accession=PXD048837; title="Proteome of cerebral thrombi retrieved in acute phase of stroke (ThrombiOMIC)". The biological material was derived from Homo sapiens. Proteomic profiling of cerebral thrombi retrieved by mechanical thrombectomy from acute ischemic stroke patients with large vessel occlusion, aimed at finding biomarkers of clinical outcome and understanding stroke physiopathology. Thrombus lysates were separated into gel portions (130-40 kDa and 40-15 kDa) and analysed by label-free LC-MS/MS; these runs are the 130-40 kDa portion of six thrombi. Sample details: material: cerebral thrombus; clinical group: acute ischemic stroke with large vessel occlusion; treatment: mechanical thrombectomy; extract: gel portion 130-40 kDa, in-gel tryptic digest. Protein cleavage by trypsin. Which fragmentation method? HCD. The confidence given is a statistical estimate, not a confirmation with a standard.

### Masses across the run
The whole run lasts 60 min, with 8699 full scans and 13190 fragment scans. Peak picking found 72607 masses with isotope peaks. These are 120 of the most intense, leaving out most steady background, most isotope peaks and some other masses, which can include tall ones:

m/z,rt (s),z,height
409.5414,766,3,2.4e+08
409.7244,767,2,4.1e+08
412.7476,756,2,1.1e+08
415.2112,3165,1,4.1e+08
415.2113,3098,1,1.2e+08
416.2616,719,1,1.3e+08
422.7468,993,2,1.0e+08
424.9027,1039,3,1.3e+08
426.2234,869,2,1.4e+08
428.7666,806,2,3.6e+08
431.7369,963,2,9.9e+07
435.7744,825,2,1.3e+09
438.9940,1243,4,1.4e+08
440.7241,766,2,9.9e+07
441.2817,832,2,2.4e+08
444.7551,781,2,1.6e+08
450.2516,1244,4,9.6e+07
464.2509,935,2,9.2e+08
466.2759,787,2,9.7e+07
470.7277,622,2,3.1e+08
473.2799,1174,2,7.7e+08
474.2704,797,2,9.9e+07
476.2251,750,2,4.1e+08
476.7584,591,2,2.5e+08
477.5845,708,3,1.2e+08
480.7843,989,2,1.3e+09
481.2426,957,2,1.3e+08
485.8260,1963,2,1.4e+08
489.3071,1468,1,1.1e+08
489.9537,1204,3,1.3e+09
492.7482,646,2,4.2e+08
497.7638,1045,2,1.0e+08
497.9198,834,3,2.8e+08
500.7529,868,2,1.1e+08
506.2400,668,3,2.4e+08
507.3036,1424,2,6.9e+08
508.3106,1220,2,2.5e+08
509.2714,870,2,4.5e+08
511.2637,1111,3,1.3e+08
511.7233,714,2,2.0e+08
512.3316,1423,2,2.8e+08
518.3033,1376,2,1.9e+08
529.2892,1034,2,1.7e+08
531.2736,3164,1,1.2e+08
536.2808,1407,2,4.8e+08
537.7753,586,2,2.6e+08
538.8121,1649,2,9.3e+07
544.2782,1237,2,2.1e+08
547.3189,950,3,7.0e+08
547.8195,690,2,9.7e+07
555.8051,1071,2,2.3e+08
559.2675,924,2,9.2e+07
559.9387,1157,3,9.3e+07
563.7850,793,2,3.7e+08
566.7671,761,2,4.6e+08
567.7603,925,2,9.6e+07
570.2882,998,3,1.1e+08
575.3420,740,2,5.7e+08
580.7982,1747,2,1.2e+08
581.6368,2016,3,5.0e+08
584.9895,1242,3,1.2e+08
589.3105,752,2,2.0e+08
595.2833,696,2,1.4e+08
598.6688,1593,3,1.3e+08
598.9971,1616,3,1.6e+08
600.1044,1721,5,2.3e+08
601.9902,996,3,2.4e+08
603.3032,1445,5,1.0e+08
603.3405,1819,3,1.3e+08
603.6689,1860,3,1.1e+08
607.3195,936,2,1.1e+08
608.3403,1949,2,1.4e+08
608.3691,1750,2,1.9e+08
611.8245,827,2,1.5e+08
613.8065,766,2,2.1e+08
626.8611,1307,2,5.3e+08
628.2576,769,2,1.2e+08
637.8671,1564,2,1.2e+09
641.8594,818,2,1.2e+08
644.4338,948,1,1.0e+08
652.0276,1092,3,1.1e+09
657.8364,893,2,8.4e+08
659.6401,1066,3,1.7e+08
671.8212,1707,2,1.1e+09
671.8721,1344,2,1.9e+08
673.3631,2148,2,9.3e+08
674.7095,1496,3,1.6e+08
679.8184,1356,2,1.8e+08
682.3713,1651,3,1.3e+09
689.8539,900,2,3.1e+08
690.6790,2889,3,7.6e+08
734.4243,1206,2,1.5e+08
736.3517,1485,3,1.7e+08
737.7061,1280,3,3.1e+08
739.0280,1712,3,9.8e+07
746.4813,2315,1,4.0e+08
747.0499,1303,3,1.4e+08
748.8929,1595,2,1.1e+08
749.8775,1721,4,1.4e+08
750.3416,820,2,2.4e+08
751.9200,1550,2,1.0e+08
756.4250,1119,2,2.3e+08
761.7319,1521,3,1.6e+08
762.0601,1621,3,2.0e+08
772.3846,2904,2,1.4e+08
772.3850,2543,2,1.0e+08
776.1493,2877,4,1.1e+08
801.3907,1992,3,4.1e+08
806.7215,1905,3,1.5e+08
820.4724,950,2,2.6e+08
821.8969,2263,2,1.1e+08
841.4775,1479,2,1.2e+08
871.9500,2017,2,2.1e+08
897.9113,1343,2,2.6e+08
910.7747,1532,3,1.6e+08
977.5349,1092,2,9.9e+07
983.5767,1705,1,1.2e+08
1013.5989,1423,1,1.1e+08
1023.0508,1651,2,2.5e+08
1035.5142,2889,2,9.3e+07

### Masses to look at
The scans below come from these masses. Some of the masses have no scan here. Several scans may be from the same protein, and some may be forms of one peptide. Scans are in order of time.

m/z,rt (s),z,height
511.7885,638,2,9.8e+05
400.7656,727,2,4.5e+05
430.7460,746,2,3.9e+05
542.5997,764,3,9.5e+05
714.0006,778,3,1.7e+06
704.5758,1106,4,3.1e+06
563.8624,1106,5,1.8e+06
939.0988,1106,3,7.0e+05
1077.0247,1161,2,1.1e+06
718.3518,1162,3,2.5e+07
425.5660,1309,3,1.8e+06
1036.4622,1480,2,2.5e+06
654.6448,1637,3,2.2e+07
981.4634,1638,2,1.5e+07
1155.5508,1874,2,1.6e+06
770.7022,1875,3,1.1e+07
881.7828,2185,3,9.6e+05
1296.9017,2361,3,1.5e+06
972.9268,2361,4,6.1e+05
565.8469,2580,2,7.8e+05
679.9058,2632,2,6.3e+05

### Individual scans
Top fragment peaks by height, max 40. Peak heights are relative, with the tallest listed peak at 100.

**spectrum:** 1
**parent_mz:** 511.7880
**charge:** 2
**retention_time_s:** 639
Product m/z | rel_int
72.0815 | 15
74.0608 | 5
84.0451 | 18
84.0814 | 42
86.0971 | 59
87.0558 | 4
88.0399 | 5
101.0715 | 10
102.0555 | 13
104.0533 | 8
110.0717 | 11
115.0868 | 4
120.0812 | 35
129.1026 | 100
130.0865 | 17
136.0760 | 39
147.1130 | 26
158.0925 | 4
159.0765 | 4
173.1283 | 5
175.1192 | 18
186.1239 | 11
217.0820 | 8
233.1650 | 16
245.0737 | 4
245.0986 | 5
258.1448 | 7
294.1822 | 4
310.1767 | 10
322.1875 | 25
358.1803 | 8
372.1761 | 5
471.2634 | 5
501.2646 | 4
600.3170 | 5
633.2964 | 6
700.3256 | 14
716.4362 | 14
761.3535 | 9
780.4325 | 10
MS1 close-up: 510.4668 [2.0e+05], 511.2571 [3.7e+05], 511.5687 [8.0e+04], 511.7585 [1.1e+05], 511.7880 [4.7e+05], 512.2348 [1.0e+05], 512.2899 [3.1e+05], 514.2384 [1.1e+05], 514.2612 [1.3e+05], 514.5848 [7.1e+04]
Assignments: {"129.1026": "y1-H2O", "86.0971": "imm L/I", "84.0814": "imm K-NH3", "136.0760": "imm Y", "147.1130": "y1", "322.1875": "b4-H2O", "130.0865": "y1-NH3", "716.4362": "y6-CH4SO", "780.4325": "y6", "310.1767": "y2", "104.0533": "imm M", "358.1803": "int(PM[Oxidation]I)", "471.2634": "int(PM[Oxidation]II)", "600.3170": "b6", "87.0558": "a2"}
Ranking:
#1 GGKPM[Oxidation]IIYK (0.99)
Protein: Gelsolin (GSN, P06396)

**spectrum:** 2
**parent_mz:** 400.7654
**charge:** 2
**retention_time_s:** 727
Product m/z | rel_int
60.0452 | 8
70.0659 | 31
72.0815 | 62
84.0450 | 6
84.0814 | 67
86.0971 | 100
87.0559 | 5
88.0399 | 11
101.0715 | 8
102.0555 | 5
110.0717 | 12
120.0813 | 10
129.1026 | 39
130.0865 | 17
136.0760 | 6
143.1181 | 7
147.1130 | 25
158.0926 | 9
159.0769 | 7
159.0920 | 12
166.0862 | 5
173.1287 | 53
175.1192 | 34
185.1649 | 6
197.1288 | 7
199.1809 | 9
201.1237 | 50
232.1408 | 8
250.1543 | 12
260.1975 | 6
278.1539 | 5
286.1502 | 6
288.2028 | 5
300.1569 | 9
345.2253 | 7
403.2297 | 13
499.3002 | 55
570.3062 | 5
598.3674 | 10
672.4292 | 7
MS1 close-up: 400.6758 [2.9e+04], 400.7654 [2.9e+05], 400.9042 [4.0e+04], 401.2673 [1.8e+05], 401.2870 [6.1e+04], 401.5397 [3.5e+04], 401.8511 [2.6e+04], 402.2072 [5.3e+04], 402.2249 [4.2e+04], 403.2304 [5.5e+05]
Assignments: {"86.0971": "imm L/I", "84.0814": "imm K-NH3", "129.1026": "y1-H2O", "147.1130": "y1", "130.0865": "y1-NH3", "88.0399": "imm D", "300.1569": "int(DIA)", "672.4292": "y6", "260.1975": "y2"}
Ranking:
#1 KDIALLK (0.80)
#2 KDLALLK (0.10)
Protein: Plasminogen (PLG, P00747) (or a close relative)

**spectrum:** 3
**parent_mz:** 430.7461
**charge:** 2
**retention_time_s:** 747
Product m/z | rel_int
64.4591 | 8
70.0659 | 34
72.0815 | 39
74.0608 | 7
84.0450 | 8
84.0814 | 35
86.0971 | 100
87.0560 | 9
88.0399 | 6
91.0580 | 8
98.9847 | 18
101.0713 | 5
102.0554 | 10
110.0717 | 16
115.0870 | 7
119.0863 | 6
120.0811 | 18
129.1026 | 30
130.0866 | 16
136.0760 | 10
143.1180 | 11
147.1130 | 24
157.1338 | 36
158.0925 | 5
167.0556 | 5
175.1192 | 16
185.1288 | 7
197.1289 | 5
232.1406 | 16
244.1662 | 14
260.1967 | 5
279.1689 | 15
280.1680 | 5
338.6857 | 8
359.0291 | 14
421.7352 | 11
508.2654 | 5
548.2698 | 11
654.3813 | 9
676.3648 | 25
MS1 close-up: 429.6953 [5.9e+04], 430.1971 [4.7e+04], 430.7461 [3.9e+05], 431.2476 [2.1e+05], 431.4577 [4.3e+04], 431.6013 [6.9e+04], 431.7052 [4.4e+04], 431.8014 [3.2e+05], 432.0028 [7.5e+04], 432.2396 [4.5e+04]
Assignments: nothing assigned
Ranking: not identified

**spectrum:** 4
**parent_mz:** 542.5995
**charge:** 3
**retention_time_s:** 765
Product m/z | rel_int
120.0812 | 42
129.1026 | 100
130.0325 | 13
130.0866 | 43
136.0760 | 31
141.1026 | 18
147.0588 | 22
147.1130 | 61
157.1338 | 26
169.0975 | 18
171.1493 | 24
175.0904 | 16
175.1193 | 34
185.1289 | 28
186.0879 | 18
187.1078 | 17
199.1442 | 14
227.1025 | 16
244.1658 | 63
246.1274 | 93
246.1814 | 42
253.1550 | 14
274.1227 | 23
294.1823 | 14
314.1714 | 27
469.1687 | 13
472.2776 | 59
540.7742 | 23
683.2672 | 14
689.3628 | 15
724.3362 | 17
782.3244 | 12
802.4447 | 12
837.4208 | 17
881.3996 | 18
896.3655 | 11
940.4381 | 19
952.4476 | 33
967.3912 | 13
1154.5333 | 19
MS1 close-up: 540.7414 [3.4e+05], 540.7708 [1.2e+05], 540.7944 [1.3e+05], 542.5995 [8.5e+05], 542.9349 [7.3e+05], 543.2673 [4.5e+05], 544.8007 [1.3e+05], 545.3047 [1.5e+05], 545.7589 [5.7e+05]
Assignments: {"129.1026": "y1-H2O", "246.1274": "a2", "147.1130": "y1", "472.2776": "y4", "130.0866": "y1-NH3", "246.1814": "y2", "314.1714": "int(VVD)", "274.1227": "b2", "147.0588": "a1", "940.4381": "y8", "469.1687": "int(SHED)"}
Ranking:
#1 C[Propionamide]VVVDVSHEDPEVK (0.90)
Protein: Immunoglobulin gamma-1 heavy chain (P0DOX5) (or a close relative)

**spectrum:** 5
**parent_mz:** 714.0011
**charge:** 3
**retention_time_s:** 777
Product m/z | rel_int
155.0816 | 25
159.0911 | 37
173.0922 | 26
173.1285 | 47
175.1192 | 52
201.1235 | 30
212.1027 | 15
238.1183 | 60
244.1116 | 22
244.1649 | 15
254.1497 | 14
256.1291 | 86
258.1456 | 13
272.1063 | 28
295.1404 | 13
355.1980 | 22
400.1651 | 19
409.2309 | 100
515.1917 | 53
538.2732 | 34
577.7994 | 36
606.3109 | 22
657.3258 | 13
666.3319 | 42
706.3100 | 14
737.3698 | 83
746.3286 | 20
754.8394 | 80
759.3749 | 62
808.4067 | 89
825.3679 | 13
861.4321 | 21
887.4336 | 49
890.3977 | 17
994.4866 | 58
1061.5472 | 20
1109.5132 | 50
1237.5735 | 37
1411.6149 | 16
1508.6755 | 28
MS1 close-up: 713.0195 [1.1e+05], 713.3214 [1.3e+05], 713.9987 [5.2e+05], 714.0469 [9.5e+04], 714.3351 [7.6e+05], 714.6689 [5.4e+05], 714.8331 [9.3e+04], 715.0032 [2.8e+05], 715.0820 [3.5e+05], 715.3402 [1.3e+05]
Assignments: {"409.2309": "y3", "808.4067": "y7", "256.1291": "b3-H2O", "737.3698": "y6", "754.8394": "y12^2", "994.4866": "y8", "515.1917": "int(PC[Propionamide]QD)", "175.1192": "y1", "1109.5132": "y9", "173.1285": "int(TV-CO)", "666.3319": "y5", "1237.5735": "y10", "159.0911": "imm W", "538.2732": "y4", "201.1235": "int(TV)", "272.1063": "int(PC[Propionamide])", "1508.6755": "y12", "173.0922": "b2", "155.0816": "b2-H2O", "244.1116": "int(PC[Propionamide]-CO)", "355.1980": "b4-H2O", "746.3286": "y12-NH3^2", "400.1651": "int(PC[Propionamide]Q)", "1411.6149": "y11", "706.3100": "y11^2", "258.1456": "int(VTG)", "825.3679": "y14-NH3^2"}
Ranking:
#1 ATTVTGTPC[Propionamide]QDWAAQEPHR (0.99)
Protein: Plasminogen (PLG, P00747)

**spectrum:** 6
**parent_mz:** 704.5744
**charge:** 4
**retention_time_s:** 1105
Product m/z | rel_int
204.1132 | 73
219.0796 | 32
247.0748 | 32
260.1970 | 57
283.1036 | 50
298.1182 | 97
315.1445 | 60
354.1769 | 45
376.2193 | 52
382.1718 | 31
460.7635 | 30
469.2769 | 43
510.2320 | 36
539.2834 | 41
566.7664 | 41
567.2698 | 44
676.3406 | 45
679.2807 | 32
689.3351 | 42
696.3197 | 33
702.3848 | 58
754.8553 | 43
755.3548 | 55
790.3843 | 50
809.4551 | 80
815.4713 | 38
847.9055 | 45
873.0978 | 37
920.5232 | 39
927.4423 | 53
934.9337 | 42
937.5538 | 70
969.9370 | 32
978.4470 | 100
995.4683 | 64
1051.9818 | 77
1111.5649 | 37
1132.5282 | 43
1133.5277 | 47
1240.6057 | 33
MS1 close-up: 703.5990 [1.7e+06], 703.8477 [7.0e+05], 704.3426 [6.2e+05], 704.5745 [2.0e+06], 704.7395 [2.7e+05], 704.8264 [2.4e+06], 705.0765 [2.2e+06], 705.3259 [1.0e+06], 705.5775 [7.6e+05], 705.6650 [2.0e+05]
Assignments: {"978.4470": "y16^2", "298.1182": "b2-NH3", "1051.9818": "y17^2", "315.1445": "b2", "755.3548": "y12^2 13C", "927.4423": "y7", "376.2193": "y3", "790.3843": "y6", "847.9055": "y14^2", "676.3406": "y5", "754.8553": "y12^2", "689.3351": "y11^2", "934.9337": "y15^2", "539.2834": "y4", "1111.5649": "y9", "1240.6057": "y10", "969.9370": "y16-NH3^2"}
Ranking:
#1 WQQGNVFSC[Propionamide]SVMHEALHNHYTQK (0.99)
Protein: Immunoglobulin gamma-1 heavy chain (P0DOX5) (or a close relative)

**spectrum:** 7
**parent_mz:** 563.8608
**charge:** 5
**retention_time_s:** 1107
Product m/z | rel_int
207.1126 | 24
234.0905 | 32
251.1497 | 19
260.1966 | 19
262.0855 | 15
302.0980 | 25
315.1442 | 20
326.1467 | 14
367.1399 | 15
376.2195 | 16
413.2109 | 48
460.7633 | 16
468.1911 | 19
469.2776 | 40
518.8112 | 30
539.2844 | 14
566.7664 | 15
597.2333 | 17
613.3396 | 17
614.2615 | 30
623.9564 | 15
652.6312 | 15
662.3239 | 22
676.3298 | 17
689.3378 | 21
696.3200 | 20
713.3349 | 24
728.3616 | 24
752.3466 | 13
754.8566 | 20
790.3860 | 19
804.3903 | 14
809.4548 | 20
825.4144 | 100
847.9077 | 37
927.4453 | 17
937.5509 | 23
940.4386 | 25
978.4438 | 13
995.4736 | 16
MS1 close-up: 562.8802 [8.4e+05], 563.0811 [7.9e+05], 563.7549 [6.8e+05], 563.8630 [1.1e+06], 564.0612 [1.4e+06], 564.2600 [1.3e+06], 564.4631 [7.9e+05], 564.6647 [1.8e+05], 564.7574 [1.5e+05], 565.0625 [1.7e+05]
The same neutral mass as scan 6, at another charge and at about the same time. Recurring here: scan 6's y4, y5, y6, y7, y11^2, y12^2, y14^2 and y16^2.
Assignments: {"847.9077": "y14^2", "614.2615": "b5", "713.3349": "b6", "689.3378": "y11^2", "754.8566": "y12^2", "315.1442": "b2", "696.3200": "b6-NH3", "790.3860": "y6", "676.3298": "y5", "927.4453": "y7", "597.2333": "b5-NH3", "376.2195": "y3", "652.6312": "y16^3", "539.2844": "y4", "804.3903": "y13^2", "978.4438": "y16^2"}
Ranking:
#1 WQQGNVFSC[Propionamide]SVMHEALHNHYTQK (0.99)
Protein: Immunoglobulin gamma-1 heavy chain (P0DOX5) (or a close relative)

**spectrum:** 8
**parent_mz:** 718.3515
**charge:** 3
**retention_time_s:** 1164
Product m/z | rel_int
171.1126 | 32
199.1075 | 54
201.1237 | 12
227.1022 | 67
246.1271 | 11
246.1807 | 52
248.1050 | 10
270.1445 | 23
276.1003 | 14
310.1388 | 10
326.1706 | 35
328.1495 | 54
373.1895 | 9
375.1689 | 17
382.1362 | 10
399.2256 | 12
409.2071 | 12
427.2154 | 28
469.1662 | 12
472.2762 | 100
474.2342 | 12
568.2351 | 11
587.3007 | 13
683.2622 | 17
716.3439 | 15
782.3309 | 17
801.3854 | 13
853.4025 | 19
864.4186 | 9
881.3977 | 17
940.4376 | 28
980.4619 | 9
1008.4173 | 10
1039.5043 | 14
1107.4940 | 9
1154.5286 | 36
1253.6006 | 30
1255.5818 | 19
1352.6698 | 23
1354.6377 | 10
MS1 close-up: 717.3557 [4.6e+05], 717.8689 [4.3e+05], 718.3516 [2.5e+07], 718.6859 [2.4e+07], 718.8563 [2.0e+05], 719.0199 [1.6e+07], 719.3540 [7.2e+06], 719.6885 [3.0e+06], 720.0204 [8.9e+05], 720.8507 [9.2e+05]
Against scan 4, the neutral mass is about 527.26 Da heavier. Shared peaks include scan 4's y2, y4 and y8. Shifted by that mass: that scan's b2 to 801.3854 (b7 here).
Assignments: {"472.2762": "y4", "227.1022": "int(PE)", "328.1495": "b3", "199.1075": "b2", "246.1807": "y2", "1154.5286": "y10", "326.1706": "int(PEV)", "171.1126": "a2", "1253.6006": "y11", "427.2154": "b4", "940.4376": "y8", "1352.6698": "y12", "853.4025": "y7", "375.1689": "int(VTC[Propionamide])", "716.3439": "y6", "276.1003": "int(TC[Propionamide])", "1039.5043": "y9", "801.3854": "b7", "587.3007": "y5", "409.2071": "b4-H2O", "201.1237": "int(VT)", "399.2256": "a4", "469.1662": "int(SHED)", "474.2342": "int(VTC[Propionamide]V)", "248.1050": "int(TC[Propionamide]-CO)", "382.1362": "int(HED)", "310.1388": "b3-H2O", "373.1895": "int(C[Propionamide]VV)"}
Ranking:
#1 TPEVTC[Propionamide]VVVDVSHEDPEVK (0.99)
Protein: Immunoglobulin gamma-1 heavy chain (P0DOX5) (or a close relative)

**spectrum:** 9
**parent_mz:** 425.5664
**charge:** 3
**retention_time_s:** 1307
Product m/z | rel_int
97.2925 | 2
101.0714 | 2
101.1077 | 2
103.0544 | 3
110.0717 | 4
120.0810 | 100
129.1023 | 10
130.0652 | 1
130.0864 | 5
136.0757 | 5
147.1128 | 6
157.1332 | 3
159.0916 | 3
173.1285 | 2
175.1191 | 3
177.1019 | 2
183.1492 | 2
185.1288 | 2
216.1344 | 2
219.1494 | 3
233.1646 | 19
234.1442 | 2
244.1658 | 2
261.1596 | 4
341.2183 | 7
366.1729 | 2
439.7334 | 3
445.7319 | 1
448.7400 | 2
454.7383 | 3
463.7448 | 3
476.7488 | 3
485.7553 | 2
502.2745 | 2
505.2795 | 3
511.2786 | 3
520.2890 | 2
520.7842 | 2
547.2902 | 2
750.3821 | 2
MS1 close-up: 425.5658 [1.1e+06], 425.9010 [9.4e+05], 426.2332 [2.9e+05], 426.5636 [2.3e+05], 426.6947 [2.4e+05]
Assignments: {"129.1023": "y1-H2O", "147.1128": "y1", "130.0864": "y1-NH3", "261.1596": "y2", "101.1077": "imm K", "216.1344": "y4^2", "173.1285": "a2"}
Ranking:
#1 TVTVNTIDLGNK (0.45)
#2 PYASSLEKGPPK selected as M+1 (0.05)
#3 anything else (0.50)
Protein: Inositol 1,4,5-trisphosphate-gated calcium channel ITPR2 (ITPR2, Q14571), if the peptide is right

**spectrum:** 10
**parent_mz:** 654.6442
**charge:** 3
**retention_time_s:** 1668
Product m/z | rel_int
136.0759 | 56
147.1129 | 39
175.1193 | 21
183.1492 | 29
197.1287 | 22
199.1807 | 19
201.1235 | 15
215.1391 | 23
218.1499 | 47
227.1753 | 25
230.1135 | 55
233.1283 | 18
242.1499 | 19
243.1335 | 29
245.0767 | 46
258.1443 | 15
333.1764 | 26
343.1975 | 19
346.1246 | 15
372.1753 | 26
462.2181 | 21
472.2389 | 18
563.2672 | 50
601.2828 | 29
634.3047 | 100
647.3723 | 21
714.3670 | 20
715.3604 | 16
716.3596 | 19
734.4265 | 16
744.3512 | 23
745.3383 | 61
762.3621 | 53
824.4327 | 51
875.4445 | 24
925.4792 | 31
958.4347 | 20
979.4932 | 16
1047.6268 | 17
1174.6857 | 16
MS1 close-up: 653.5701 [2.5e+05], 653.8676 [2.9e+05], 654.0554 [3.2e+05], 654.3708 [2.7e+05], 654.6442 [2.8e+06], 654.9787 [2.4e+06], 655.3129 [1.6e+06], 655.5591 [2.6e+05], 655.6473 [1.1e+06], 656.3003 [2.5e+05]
Assignments: {"634.3047": "y6", "745.3383": "y7-NH3", "230.1135": "b2", "762.3621": "y7", "563.2672": "y5", "218.1499": "y2", "245.0767": "int(ED)", "147.1129": "y1", "601.2828": "b5", "243.1335": "int(LE)", "372.1753": "int(LEE)", "333.1764": "y3", "875.4445": "y8", "215.1391": "int(LE-CO)", "744.3512": "y7-H2O", "462.2181": "y4", "958.4347": "b8", "714.3670": "b6", "242.1499": "int(QL)", "343.1975": "b3", "472.2389": "b4", "346.1246": "int(TED)", "201.1235": "y2-NH3"}
Ranking:
#1 TQLEELEDELQATEDAK (0.99)
Protein: Myosin-9 (MYH9, P35579) (or a close relative)

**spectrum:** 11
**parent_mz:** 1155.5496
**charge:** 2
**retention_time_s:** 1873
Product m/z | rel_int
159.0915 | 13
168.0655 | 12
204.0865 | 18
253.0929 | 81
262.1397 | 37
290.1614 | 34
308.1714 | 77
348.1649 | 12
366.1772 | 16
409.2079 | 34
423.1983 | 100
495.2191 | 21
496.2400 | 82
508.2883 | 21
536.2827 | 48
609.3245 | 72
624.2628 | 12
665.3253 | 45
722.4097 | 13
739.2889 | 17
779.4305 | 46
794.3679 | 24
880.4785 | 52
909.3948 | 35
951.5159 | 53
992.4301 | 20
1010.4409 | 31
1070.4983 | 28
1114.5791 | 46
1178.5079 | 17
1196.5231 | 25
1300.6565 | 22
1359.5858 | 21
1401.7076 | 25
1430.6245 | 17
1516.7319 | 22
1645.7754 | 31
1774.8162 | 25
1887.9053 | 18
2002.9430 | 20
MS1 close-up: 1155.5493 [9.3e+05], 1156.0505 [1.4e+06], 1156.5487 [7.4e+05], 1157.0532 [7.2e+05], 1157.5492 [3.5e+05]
Assignments: {"423.1983": "b4", "496.2400": "y4", "253.0929": "int(HD)", "308.1714": "b3", "609.3245": "y5", "951.5159": "y9", "880.4785": "y8", "536.2827": "b5", "779.4305": "y7", "1114.5791": "y10", "665.3253": "b6", "262.1397": "y2", "909.3948": "b8", "290.1614": "b3-H2O", "409.2079": "y3", "1645.7754": "y14", "1010.4409": "b9", "1070.4983": "y18^2", "1774.8162": "y15", "1401.7076": "y12", "1196.5231": "b10", "794.3679": "b7", "1300.6565": "y11", "1516.7319": "y13", "508.2883": "a5", "495.2191": "int(HDLE)", "1359.5858": "b11", "2002.9430": "y17", "992.4301": "b9-H2O", "1887.9053": "y16", "1178.5079": "b10-H2O", "1430.6245": "b12", "366.1772": "int(HDL)", "159.0915": "imm W", "722.4097": "y6"}
Ranking:
#1 AVHDLEEDTWYATGILSFDK (0.99)
Protein: Haptoglobin (HP, P00738)

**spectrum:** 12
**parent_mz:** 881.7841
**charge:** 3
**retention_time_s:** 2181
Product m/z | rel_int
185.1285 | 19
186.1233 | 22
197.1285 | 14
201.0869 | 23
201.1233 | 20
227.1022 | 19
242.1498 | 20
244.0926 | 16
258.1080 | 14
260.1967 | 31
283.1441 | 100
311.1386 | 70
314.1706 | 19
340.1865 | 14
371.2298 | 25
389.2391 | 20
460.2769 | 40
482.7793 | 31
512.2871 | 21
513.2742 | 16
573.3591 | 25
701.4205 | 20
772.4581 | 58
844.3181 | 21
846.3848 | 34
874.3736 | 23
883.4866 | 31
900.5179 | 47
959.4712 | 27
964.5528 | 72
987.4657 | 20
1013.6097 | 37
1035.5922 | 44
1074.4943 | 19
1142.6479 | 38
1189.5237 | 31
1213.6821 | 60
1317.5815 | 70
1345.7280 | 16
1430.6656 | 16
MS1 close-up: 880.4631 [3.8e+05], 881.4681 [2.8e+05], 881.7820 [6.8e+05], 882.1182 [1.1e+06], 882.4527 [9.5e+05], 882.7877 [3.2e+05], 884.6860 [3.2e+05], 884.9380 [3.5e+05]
Assignments: {"1317.5815": "b12", "1213.6821": "y11", "772.4581": "y7", "900.5179": "y8", "460.2769": "y4", "1142.6479": "y10", "1013.6097": "y9", "846.3848": "b8", "1189.5237": "b11", "260.1967": "y2", "883.4866": "y8-NH3", "959.4712": "b9", "371.2298": "b3", "573.3591": "y5", "201.0869": "int(AE)", "389.2391": "y3", "242.1498": "int(QI)", "701.4205": "y6", "1074.4943": "b10", "185.1285": "int(IA)", "314.1706": "int(IAE)", "1430.6656": "b13", "244.0926": "int(DQ)"}
Ranking:
#1 KLEGDSTDLS[Formyl]DQIAELQAQIAELK (0.50)
#2 KLEGDS[Formyl]TDLSDQIAELQAQIAELK (0.20)
#3 KLEGDST[Formyl]DLSDQIAELQAQIAELK (0.10)
#4 anything else (0.20)
Protein: Myosin-9 (MYH9, P35579), if the peptide is right

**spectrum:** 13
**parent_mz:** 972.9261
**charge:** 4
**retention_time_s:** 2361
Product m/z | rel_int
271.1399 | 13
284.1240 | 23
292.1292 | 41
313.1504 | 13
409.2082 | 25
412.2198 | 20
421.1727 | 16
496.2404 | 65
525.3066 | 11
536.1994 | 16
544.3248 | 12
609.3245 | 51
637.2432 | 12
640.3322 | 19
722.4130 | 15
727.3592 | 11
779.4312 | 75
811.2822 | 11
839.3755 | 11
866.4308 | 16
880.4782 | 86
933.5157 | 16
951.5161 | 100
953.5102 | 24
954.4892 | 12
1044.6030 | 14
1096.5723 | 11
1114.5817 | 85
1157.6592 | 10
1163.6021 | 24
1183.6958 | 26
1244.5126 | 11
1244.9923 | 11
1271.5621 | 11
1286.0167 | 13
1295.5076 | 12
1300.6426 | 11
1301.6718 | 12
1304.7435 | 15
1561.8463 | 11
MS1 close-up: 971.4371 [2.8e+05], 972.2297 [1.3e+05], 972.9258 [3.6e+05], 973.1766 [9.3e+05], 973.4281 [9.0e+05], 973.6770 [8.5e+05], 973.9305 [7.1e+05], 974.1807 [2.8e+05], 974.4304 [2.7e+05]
Against scan 11, this peptide measures about 1578.59 Da heavier. Recurring here: scan 11's y3, y4, y5, y6, y7, y8, y9 and y10.
Assignments: {"951.5161": "y9", "880.4782": "y8", "1114.5817": "y10", "779.4312": "y7", "496.2404": "y4", "609.3245": "y5", "292.1292": "b2", "409.2082": "y3", "421.1727": "b3", "536.1994": "b4", "722.4130": "y6", "1286.0167": "b23-H2O^2", "637.2432": "b5", "1096.5723": "y10-H2O"}
Ranking:
#1 YQEDTC[Propionamide]YGDAGSAFAVHDLEEDTWYATGILSFDK (0.90)
Protein: Haptoglobin (HP, P00738)

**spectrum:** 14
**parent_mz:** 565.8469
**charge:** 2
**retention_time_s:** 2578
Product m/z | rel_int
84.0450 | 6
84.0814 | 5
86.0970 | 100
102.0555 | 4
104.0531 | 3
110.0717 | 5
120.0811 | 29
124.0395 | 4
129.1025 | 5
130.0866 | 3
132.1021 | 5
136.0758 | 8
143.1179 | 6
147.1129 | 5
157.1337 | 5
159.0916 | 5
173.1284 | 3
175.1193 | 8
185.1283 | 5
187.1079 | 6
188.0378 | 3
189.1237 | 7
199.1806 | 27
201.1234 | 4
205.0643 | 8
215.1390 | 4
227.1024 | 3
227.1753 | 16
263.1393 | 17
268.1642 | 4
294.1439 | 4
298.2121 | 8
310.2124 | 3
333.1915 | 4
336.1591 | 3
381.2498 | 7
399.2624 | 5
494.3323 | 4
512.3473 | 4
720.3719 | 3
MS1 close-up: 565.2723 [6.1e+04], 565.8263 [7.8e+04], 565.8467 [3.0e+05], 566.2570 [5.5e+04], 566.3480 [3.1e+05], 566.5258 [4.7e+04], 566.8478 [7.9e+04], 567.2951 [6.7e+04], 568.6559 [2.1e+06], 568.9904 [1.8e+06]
Assignments: {"86.0970": "imm L/I", "199.1806": "a2", "227.1753": "b2", "205.0643": "int(GM[Oxidation])", "298.2121": "b3", "189.1237": "y2", "132.1021": "y1", "185.1283": "int(IA)", "157.1337": "int(IA-CO)", "399.2624": "int(IALT)", "512.3473": "b5", "494.3323": "b5-H2O", "215.1390": "int(LT)", "104.0531": "imm M", "336.1591": "y3"}
Ranking:
#1 LIALTLLGM[Oxidation]GL (0.95)
Protein: Serum paraoxonase/arylesterase 1 (PON1, P27169)

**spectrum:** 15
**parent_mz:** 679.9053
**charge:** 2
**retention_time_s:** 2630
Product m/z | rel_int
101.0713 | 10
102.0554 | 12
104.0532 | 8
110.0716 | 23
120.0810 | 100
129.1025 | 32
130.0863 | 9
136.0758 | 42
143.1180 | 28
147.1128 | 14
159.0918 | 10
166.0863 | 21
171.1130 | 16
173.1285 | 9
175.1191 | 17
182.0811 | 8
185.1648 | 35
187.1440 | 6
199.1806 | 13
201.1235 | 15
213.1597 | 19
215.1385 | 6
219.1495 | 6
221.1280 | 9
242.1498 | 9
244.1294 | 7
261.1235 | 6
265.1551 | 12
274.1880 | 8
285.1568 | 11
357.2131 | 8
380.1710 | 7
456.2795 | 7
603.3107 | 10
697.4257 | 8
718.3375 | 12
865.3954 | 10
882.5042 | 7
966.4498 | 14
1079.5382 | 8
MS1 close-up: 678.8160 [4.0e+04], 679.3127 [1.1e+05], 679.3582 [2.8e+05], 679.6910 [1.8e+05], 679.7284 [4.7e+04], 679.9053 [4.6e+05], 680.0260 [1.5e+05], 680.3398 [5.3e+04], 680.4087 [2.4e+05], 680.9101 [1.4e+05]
Assignments: {"120.0810": "imm F", "185.1648": "a2", "166.0863": "y1", "213.1597": "b2", "265.1551": "y2", "285.1568": "int(LGN)", "101.0713": "imm Q", "697.4257": "b7", "357.2131": "b4", "244.1294": "int(SGV)", "456.2795": "b5"}
Ranking:
#1 VISGVLQLGNIVF (0.99)
Protein: Myosin-9 (MYH9, P35579)

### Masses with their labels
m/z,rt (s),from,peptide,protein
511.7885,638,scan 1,GGKPM[Oxidation]IIYK,GSN
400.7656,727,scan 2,KDIALLK (I or L uncertain),PLG (or a close relative)
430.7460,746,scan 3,not assigned,-
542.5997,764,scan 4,C[Propionamide]VVVDVSHEDPEVK,Immunoglobulin gamma-1 heavy chain (P0DOX5) (or a close relative)
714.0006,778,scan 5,ATTVTGTPC[Propionamide]QDWAAQEPHR,PLG
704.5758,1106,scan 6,WQQGNVFSC[Propionamide]SVMHEALHNHYTQK,Immunoglobulin gamma-1 heavy chain (P0DOX5) (or a close relative)
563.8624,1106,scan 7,WQQGNVFSC[Propionamide]SVMHEALHNHYTQK,Immunoglobulin gamma-1 heavy chain (P0DOX5) (or a close relative)
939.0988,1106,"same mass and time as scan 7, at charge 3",WQQGNVFSC[Propionamide]SVMHEALHNHYTQK,Immunoglobulin gamma-1 heavy chain (P0DOX5) (or a close relative)
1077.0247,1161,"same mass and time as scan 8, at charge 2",TPEVTC[Propionamide]VVVDVSHEDPEVK,Immunoglobulin gamma-1 heavy chain (P0DOX5) (or a close relative)
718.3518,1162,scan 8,TPEVTC[Propionamide]VVVDVSHEDPEVK,Immunoglobulin gamma-1 heavy chain (P0DOX5) (or a close relative)
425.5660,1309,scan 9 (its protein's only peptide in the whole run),TVTVNTIDLGNK (only a guess),"ITPR2, if the peptide is right (rests on one peptide)"
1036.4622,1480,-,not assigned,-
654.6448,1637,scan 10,TQLEELEDELQATEDAK,MYH9 (or a close relative)
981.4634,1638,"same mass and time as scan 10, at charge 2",TQLEELEDELQATEDAK,MYH9 (or a close relative)
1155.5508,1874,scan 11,AVHDLEEDTWYATGILSFDK,HP
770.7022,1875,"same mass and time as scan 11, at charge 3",AVHDLEEDTWYATGILSFDK,HP
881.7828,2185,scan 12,KLEGDSTDLS[Formyl]DQIAELQAQIAELK (uncertain),"MYH9, if the peptide is right"
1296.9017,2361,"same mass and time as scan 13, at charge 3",YQEDTC[Propionamide]YGDAGSAFAVHDLEEDTWYATGILSFDK,HP
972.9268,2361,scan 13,YQEDTC[Propionamide]YGDAGSAFAVHDLEEDTWYATGILSFDK,HP
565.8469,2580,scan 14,LIALTLLGM[Oxidation]GL,PON1
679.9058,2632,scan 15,VISGVLQLGNIVF,MYH9

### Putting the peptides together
- Scans 2 and 5: 2 peptides of Plasminogen (PLG, P00747). These scans cover residues 494-512 and 664-670 of its 810 residues. 1 of the peptides could also come from a close relative.
- Scans 4, 6, 7 and 8: 3 peptides of Immunoglobulin gamma-1 heavy chain (P0DOX5). These scans cover residues 258-276 and 419-441 of its 449 residues. Each could also come from a close relative.
- Scans 10 and 15: 2 peptides of Myosin-9 (MYH9, P35579). These scans cover residues 342-354 and 1539-1555 of its 1960 residues. 1 of the peptides could also come from a close relative. Scan 12 may belong here too.
- Scans 11 and 13: 2 peptides of Haptoglobin (HP, P00738). These scans cover residues 346-379 of its 406 residues.